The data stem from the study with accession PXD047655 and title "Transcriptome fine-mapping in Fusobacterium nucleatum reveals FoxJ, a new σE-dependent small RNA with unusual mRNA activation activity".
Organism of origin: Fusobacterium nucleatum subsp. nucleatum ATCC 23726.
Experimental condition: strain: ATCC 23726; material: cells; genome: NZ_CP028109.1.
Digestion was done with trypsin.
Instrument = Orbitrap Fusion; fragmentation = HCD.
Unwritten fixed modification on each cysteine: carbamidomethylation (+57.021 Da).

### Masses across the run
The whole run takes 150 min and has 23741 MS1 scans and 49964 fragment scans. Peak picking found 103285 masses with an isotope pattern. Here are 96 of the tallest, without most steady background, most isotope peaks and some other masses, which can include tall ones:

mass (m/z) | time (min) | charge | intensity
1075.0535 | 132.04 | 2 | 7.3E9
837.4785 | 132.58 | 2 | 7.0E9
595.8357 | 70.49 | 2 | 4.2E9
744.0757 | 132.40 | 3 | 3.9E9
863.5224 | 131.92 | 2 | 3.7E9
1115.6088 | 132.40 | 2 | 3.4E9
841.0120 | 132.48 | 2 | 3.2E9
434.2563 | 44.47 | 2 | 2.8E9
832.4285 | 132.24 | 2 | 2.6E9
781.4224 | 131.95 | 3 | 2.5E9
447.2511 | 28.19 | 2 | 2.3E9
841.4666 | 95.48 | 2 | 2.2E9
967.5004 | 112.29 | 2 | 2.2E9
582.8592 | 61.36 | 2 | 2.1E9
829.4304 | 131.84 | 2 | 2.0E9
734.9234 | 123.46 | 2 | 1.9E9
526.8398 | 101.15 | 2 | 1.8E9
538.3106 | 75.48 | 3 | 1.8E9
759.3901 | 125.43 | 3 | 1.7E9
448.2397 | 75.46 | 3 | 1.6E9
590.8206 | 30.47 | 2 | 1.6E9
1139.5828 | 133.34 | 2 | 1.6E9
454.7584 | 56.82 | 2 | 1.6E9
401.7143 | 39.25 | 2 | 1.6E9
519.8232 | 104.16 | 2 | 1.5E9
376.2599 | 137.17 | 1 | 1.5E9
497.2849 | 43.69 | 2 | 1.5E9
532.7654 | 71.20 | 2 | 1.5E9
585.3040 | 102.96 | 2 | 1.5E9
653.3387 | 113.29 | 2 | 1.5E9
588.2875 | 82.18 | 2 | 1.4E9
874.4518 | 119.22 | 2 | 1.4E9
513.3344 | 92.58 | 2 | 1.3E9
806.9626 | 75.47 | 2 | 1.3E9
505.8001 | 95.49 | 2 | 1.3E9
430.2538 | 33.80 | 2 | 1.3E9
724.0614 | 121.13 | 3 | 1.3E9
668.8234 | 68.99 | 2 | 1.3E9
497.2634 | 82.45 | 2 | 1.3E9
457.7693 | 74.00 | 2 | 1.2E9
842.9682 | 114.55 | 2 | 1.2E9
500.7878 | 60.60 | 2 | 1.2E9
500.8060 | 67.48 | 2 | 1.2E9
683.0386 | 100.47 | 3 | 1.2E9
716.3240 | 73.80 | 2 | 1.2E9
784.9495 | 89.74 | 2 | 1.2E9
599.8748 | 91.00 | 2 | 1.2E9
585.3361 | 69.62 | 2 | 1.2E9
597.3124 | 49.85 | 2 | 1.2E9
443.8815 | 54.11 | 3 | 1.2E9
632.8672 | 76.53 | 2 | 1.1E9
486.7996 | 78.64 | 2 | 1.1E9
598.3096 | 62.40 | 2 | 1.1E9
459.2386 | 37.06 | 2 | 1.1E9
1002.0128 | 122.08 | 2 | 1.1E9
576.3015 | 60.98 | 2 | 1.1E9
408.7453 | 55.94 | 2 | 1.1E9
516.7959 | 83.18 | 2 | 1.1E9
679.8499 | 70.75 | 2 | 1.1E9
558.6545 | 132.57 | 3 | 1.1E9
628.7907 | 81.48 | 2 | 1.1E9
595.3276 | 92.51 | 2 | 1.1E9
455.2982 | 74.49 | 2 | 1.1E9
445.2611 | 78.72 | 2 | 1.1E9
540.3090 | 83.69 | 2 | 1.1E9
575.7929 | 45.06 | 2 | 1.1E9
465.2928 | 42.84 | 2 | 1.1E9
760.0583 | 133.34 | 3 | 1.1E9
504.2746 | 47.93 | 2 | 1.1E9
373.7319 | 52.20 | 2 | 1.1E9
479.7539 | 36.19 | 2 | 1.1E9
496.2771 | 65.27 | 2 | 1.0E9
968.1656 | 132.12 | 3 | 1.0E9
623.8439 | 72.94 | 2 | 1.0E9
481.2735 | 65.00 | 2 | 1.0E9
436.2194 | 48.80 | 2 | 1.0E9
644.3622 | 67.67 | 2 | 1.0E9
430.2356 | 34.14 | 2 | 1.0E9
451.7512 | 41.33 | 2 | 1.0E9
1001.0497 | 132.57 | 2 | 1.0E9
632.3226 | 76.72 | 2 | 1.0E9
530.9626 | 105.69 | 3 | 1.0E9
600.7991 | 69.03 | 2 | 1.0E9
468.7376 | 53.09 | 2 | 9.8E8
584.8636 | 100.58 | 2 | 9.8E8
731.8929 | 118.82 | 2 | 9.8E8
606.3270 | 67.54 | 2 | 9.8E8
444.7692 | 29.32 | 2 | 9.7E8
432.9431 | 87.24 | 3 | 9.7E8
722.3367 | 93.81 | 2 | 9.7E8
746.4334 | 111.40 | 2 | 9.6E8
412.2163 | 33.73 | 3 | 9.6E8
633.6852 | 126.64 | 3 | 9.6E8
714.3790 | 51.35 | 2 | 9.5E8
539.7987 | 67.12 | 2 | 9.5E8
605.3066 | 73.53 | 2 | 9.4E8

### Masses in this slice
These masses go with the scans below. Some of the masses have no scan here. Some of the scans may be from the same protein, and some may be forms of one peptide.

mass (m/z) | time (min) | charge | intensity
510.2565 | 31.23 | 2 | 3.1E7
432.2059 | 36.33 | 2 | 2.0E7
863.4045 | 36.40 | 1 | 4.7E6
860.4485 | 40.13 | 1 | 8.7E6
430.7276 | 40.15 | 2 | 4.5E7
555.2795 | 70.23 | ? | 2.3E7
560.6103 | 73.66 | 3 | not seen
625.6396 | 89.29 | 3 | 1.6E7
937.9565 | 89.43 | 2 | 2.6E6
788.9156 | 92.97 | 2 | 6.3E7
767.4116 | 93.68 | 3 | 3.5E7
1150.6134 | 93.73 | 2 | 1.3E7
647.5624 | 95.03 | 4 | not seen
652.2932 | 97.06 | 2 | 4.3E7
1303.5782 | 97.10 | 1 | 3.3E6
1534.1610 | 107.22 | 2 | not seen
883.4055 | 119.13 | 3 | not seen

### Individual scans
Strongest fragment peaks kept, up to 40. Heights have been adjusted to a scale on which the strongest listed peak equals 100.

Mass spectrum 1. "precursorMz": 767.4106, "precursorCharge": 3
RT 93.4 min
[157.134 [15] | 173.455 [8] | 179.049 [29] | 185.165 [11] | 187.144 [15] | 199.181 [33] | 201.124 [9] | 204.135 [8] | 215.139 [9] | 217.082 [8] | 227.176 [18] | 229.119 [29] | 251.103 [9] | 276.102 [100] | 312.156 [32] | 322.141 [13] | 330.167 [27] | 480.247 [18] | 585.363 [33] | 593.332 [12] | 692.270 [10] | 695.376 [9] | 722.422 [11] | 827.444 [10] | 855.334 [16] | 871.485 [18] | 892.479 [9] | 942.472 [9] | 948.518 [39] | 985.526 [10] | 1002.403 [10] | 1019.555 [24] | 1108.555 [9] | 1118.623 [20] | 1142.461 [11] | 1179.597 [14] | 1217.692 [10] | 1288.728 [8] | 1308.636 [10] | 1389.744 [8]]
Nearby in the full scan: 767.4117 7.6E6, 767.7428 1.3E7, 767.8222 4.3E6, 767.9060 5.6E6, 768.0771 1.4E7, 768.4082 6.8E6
Fragment annotation: 585.363 -> y5, 722.422 -> y6, 948.518 -> y8, 1019.555 -> y9, 1118.623 -> y10, 1217.692 -> y11, 1288.728 -> y12, 229.119 -> b2, 330.167 -> b3, 312.156 -> b3-H2O, 201.124 -> a2, 322.141 -> internal-SYA
First choice: IDTIYGVSYAVVAPEHPIVEK (prob. 90%)
From: Leucine--tRNA ligase (leuS, Q8RIQ3)
Apparently also in the isolation window: LLEATDGEIIFEGK, charge 2, m/z 767.90; its peaks: 204.135 -> y2, 227.176 -> b2, 480.247 -> y4, 593.332 -> y5, 892.479 -> y8, 1108.555 -> y10, 1179.597 -> y11, 1308.636 -> y12

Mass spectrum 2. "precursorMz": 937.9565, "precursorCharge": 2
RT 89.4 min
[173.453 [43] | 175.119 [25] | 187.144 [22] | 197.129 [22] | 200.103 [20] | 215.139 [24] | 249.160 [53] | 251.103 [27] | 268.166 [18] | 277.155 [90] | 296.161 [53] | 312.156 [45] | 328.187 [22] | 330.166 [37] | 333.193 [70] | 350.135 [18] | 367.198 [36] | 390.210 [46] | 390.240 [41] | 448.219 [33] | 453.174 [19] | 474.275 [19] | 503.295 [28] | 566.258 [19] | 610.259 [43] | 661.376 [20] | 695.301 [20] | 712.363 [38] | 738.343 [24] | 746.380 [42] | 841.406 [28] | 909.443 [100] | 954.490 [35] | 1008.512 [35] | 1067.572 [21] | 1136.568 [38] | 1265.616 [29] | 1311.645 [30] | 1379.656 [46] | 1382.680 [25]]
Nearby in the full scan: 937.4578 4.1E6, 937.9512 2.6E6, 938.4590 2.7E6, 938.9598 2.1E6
Fragment annotation: 712.363 -> y6, 841.406 -> y7, 954.490 -> y8, 1067.572 -> y9, 1311.645 -> y11, 1382.680 -> y12, 215.139 -> b2, 330.166 -> b3, 197.129 -> b2-H2O, 312.156 -> b3-H2O, 187.144 -> a2, 350.135 -> internal-DYA, 453.174 -> internal-EGHE
First choice: ITDYADELLEGHEEIK (prob. 99%)
From: Leucine--tRNA ligase (leuS, Q8RIQ3)

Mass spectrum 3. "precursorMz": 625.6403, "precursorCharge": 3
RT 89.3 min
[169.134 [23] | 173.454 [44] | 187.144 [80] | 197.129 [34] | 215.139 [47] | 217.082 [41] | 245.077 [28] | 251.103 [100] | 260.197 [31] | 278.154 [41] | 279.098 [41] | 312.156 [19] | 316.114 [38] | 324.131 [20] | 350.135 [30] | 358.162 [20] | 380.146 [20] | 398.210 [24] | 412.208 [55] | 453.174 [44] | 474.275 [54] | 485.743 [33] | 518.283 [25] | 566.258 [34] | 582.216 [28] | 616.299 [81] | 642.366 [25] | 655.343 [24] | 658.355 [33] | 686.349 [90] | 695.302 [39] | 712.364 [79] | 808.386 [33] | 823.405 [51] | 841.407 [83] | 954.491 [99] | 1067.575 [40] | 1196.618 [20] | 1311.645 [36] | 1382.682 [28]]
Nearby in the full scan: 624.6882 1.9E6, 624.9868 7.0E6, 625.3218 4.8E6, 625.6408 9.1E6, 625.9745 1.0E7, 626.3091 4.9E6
The same neutral mass as scan 2, in a different charge state and at about the same time. The peaks in common include scan 2's b2, y6, y7, y8, y9, y11 and y12.
Fragment annotation: 260.197 -> y2, 518.283 -> y4, 655.343 -> y5, 712.364 -> y6, 841.407 -> y7, 954.491 -> y8, 1067.575 -> y9, 1196.618 -> y10, 1311.645 -> y11, 1382.682 -> y12, 215.139 -> b2, 197.129 -> b2-H2O, 312.156 -> b3-H2O, 187.144 -> a2, 217.082 -> internal-TD, 245.077 -> internal-DE, 251.103 -> internal-DY-CO, 279.098 -> internal-DY, 316.114 -> internal-ADE, 324.131 -> internal-EGH, 350.135 -> internal-DYA, 358.162 -> internal-DEL, 380.146 -> internal-TDY, 453.174 -> internal-EGHE
First choice: ITDYADELLEGHEEIK (prob. 99%)
From: Leucine--tRNA ligase (leuS, Q8RIQ3)

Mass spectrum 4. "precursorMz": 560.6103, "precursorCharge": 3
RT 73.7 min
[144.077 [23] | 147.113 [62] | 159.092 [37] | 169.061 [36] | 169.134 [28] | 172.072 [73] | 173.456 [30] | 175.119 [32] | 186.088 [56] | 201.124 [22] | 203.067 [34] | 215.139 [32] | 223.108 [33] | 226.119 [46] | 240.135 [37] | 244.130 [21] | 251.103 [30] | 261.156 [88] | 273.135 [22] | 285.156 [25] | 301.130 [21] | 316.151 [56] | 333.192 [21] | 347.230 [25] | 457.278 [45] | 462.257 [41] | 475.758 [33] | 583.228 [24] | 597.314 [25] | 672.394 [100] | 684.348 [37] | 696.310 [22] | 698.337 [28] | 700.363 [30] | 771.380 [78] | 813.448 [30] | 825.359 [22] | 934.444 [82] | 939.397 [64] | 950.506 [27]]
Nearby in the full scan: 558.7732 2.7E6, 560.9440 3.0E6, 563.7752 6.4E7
Fragment annotation: 147.113 -> y1, 261.156 -> y2, 457.278 -> y4, 700.363 -> y6, 813.448 -> y7, 950.506 -> y8, 475.758 -> y8++, 597.314 -> y10++, 698.337 -> y12++, 172.072 -> b2, 285.156 -> b3, 244.130 -> y2-NH3, 144.077 -> a2, 316.151 -> internal-IDS, 159.092 -> W immonium
First choice: NGIDSGWHIENPVNK (prob. 99%)
From: Leucine--tRNA ligase (leuS, Q8RIQ3)

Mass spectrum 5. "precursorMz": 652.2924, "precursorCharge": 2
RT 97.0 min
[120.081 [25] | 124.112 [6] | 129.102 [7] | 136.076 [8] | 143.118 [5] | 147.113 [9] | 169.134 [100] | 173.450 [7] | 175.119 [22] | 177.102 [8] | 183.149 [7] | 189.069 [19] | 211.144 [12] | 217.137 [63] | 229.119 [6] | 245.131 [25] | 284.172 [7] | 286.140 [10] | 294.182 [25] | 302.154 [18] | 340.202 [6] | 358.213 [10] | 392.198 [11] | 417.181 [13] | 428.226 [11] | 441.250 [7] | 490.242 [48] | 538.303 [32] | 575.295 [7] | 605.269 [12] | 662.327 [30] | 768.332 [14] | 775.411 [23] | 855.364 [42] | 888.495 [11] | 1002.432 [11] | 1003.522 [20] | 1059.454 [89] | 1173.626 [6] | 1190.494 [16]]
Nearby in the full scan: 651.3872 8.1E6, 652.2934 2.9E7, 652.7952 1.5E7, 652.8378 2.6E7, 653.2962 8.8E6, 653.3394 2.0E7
Fragment annotation: 175.119 -> y1, 490.242 -> y3, 605.269 -> y4, 768.332 -> y5, 855.364 -> y6, 1002.432 -> y7, 1059.454 -> y8, 1190.494 -> y9, 245.131 -> b2, 302.154 -> b3, 217.137 -> a2, 120.081 -> F immonium, 136.076 -> Y immonium
First choice: LMGFSYDWER (prob. 99%)
From: Leucine--tRNA ligase (leuS, Q8RIQ3)
Apparently also in the isolation window: MGIDLLSFSGHK, charge 2, m/z 652.84; its peaks: 147.113 -> y1, 189.069 -> b2, 284.172 -> y2, 417.181 -> b4, 428.226 -> y4, 575.295 -> y5, 662.327 -> y6, 775.411 -> y7, 888.495 -> y8, 1003.522 -> y9, 1173.626 -> y11

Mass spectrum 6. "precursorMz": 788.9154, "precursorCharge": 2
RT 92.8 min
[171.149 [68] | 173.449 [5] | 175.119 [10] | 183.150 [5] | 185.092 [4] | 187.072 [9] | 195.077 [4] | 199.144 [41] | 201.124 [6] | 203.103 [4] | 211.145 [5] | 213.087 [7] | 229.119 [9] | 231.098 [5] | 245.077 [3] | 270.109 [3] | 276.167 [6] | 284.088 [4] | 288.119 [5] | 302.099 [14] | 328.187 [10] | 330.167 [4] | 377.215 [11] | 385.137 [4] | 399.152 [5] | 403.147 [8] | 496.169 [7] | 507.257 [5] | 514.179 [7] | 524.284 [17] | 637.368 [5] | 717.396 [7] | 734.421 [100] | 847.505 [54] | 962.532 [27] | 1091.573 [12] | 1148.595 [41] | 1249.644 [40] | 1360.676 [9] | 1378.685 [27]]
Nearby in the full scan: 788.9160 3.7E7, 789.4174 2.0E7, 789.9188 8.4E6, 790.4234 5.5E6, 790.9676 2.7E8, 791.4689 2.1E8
Fragment annotation: 175.119 -> y1, 276.167 -> y2, 377.215 -> y3, 524.284 -> y4, 637.368 -> y5, 734.421 -> y6, 847.505 -> y7, 962.532 -> y8, 1091.573 -> y9, 1148.595 -> y10, 1249.644 -> y11, 1378.685 -> y12, 199.144 -> b2, 328.187 -> b3, 507.257 -> y4-NH3, 717.396 -> y6-NH3, 1360.676 -> y12-H2O, 171.149 -> a2, 183.150 -> internal-LP-CO, 185.092 -> internal-TT-H2O, 187.072 -> internal-GE, 201.124 -> internal-VE-CO, 203.103 -> internal-TT, 211.145 -> internal-LP, 213.087 -> internal-ET-H2O, 229.119 -> internal-VE, 231.098 -> internal-ET, 245.077 -> internal-ED, 270.109 -> internal-ETG-H2O, 284.088 -> internal-GED-H2O, 288.119 -> internal-ETG, 302.099 -> internal-GED, 330.167 -> internal-VET, 403.147 -> internal-TGED
First choice: VVETGEDLPIFTTR (prob. 99%)
From: Leucine--tRNA ligase (leuS, Q8RIQ3)

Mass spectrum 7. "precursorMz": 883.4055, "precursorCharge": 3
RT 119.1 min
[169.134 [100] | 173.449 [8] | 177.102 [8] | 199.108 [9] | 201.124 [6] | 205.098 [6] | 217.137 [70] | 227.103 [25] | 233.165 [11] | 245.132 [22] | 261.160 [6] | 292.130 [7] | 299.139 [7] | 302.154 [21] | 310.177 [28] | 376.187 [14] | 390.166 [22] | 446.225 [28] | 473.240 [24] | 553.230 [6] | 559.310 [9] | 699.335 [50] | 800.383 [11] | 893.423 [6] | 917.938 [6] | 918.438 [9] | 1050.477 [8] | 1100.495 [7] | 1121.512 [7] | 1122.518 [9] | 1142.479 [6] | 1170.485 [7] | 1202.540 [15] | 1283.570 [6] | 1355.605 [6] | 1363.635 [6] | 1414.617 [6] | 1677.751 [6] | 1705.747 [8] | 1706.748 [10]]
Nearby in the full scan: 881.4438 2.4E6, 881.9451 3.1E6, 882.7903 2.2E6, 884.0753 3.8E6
Fragment annotation: 310.177 -> y2, 473.240 -> y3, 699.335 -> y5, 800.383 -> y6, 1050.477 -> y8, 1121.512 -> y9, 1363.635 -> y11, 917.938 -> y14++, 1100.495 -> y17++, 1202.540 -> y19++, 245.132 -> b2, 302.154 -> b3, 1414.617 -> b11, 217.137 -> a2, 177.102 -> internal-GF-CO, 199.108 -> internal-TP, 205.098 -> internal-GF, 227.103 -> internal-PE, 292.130 -> internal-GFS, 390.166 -> internal-PEY, 553.230 -> internal-PEYY, 918.438 -> y14++ iso1, 1122.518 -> y9 iso1
First choice: LMGFSYDWEREIASYTPEYYK (prob. 99%)
From: Leucine--tRNA ligase (leuS, Q8RIQ3)

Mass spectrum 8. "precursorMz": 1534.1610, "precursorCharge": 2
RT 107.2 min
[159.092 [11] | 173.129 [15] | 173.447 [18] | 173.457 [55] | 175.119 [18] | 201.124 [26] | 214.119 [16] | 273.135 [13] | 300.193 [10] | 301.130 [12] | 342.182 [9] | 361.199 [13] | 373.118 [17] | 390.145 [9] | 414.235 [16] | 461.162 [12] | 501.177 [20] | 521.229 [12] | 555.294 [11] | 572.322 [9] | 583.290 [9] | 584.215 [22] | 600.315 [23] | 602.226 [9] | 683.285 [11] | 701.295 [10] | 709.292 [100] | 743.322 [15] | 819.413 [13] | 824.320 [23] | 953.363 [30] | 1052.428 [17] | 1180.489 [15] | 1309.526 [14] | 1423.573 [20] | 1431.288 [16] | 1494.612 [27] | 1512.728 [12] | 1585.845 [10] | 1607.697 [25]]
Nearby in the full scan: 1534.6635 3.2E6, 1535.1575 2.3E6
Fragment annotation: 175.119 -> y1, 361.199 -> y2, 521.229 -> y3, 709.292 -> y5, 824.320 -> y6, 953.363 -> y7, 1052.428 -> y8, 1180.489 -> y9, 1309.526 -> y10, 1423.573 -> y11, 1494.612 -> y12, 1607.697 -> y13, 201.124 -> b2, 300.193 -> b3, 414.235 -> b4, 600.315 -> b5, 583.290 -> b5-NH3, 743.322 -> b6-NH3, 173.129 -> a2, 572.322 -> a5, 214.119 -> internal-VN, 273.135 -> internal-NW-CO, 301.130 -> internal-NW, 373.118 -> internal-CPD, 390.145 -> internal-CQT, 461.162 -> internal-NWC, 501.177 -> internal-PDCQ, 602.226 -> internal-PDCQT, 701.295 -> internal-PDCQTV, 159.092 -> W immonium
First choice: SLVNWCPDCQTVLANEQVEDGMCWR (prob. 99%)
From: Leucine--tRNA ligase (leuS, Q8RIQ3)

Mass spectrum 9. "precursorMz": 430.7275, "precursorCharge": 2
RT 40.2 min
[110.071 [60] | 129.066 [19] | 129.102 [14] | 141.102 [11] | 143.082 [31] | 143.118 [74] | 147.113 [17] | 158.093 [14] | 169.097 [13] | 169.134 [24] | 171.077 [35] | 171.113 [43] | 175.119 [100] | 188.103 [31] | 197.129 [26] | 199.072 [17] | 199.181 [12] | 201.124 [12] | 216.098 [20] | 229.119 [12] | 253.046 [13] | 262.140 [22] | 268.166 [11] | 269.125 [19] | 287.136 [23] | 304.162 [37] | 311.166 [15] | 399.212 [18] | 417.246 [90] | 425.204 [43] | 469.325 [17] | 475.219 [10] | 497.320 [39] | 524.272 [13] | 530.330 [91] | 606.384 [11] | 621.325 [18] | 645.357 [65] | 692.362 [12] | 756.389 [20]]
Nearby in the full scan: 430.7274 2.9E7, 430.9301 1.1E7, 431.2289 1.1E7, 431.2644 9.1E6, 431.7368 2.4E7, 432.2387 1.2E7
Fragment annotation: 175.119 -> y1, 304.162 -> y2, 417.246 -> y3, 530.330 -> y4, 645.357 -> y5, 216.098 -> b2, 158.093 -> y1-NH3, 287.136 -> y2-NH3, 199.072 -> b2-NH3, 188.103 -> a2, 201.124 -> internal-DI-CO, 229.119 -> internal-DI
First choice: NTDIIER (prob. 99%)
From: Leucine--tRNA ligase (leuS, Q8RIQ3)

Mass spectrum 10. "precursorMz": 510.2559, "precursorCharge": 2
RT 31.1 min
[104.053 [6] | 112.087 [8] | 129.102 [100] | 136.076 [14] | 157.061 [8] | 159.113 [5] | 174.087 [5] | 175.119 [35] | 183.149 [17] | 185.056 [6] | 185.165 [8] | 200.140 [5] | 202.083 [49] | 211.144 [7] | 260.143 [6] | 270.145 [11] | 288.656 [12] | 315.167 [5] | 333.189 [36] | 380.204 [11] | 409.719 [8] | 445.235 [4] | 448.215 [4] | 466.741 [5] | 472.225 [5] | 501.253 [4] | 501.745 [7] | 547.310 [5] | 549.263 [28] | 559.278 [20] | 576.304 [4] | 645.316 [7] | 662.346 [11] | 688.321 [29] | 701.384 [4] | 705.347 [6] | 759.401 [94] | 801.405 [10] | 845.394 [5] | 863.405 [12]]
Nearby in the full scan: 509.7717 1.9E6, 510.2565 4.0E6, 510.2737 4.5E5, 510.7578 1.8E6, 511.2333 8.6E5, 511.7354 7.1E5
Fragment annotation: 175.119 -> y1, 576.304 -> y4, 288.656 -> y4++, 705.347 -> y5, 409.719 -> y6++, 466.741 -> y7++, 202.083 -> b2, 315.167 -> b3, 845.394 -> b7, 445.235 -> y3-NH3, 559.278 -> y4-NH3, 688.321 -> y5-NH3, 801.405 -> y6-NH3, 185.056 -> b2-NH3, 174.087 -> a2, 501.253 -> p-H2O++, 501.745 -> p-NH3++, 104.053 -> M immonium, 112.087 -> R-NH3 immonium
First choice: SNIENMRR (prob. 99%)
From: Leucine--tRNA ligase (leuS, Q8RIQ3)

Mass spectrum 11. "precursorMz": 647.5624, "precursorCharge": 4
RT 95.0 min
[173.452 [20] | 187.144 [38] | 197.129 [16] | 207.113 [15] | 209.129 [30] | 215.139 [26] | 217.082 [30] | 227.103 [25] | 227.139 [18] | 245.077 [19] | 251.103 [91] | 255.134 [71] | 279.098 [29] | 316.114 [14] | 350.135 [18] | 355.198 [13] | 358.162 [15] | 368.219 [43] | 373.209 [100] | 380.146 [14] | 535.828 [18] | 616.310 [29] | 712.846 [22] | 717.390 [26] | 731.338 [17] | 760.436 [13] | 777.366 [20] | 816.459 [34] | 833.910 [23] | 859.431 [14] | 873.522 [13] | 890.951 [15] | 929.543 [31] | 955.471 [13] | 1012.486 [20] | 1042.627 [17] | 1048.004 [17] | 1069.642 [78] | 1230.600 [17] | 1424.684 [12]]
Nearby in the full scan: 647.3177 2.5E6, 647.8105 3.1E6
Against scan 3, this peptide measures about 712.32 Da heavier. Recurring here: scan 3's b2. Shifted by that mass: scan 3's y4 to 1230.600 (y10 here), y6 to 1424.684 (y12 here).
Fragment annotation: 373.209 -> y3, 616.310 -> y5, 731.338 -> y6, 859.431 -> y7, 1230.600 -> y10, 1424.684 -> y12, 712.846 -> y12++, 777.366 -> y13++, 833.910 -> y14++, 1012.486 -> y17++, 1048.004 -> y18++, 215.139 -> b2, 355.198 -> y3-H2O, 197.129 -> b2-H2O, 187.144 -> a2, 316.114 -> internal-ADE, 350.135 -> internal-DYA, 358.162 -> internal-DEL, 380.146 -> internal-TDY
First choice: ITDYADELLEGHEEIKDGWPEK (prob. 99%)
From: Leucine--tRNA ligase (leuS, Q8RIQ3)

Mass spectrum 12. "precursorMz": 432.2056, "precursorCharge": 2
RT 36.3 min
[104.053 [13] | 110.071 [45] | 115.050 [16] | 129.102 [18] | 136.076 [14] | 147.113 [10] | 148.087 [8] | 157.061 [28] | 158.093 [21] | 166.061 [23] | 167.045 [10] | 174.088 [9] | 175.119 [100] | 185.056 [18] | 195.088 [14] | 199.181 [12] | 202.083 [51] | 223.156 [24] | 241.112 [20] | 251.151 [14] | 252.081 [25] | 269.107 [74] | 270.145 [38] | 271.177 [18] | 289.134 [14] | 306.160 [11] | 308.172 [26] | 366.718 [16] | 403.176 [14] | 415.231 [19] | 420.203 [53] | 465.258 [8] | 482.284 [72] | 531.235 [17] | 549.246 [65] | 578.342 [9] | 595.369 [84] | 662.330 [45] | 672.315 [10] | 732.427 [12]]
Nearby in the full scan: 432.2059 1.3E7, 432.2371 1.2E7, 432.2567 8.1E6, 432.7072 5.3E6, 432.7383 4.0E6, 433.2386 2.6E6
Against scan 10, the neutral mass is about 156.10 Da lighter. Recurring here: that scan's b2 and y1. Moved by the same mass: that scan's y4 to 420.203 (y3 here), y5 to 549.246 (y4 here).
Fragment annotation: 175.119 -> y1, 306.160 -> y2, 420.203 -> y3, 549.246 -> y4, 662.330 -> y5, 202.083 -> b2, 158.093 -> y1-NH3, 289.134 -> y2-NH3, 403.176 -> y3-NH3, 531.235 -> y4-H2O, 185.056 -> b2-NH3, 174.088 -> a2, 104.053 -> M immonium
First choice: SNIENMR (prob. 99%)
From: Leucine--tRNA ligase (leuS, Q8RIQ3)

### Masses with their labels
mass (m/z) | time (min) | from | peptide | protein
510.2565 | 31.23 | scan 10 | SNIENMRR | leuS
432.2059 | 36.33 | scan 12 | SNIENMR | leuS
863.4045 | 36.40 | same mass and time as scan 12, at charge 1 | SNIENMR | leuS
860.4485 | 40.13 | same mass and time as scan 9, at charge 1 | NTDIIER | leuS
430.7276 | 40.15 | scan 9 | NTDIIER | leuS
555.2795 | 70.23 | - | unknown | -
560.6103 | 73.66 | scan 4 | NGIDSGWHIENPVNK | leuS
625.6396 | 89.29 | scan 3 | ITDYADELLEGHEEIK | leuS
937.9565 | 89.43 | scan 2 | ITDYADELLEGHEEIK | leuS
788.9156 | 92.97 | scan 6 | VVETGEDLPIFTTR | leuS
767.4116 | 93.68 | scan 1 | IDTIYGVSYAVVAPEHPIVEK | leuS
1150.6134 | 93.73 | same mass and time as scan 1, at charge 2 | IDTIYGVSYAVVAPEHPIVEK | leuS
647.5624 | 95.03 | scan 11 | ITDYADELLEGHEEIKDGWPEK | leuS
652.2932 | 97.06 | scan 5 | LMGFSYDWER | leuS
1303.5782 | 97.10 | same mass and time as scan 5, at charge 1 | LMGFSYDWER | leuS
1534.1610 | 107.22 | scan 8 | SLVNWCPDCQTVLANEQVEDGMCWR | leuS
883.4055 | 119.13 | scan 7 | LMGFSYDWEREIASYTPEYYK | leuS

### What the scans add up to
- Scans 1, 2, 3, 4, 5, 6, 7, 8, 9, 10, 11 and 12: 11 peptides of Leucine--tRNA ligase (leuS, Q8RIQ3). These scans cover residues 103-110, 114-134, 154-178, 196-217, 238-272, 289-295 and 303-317 of its 859 residues.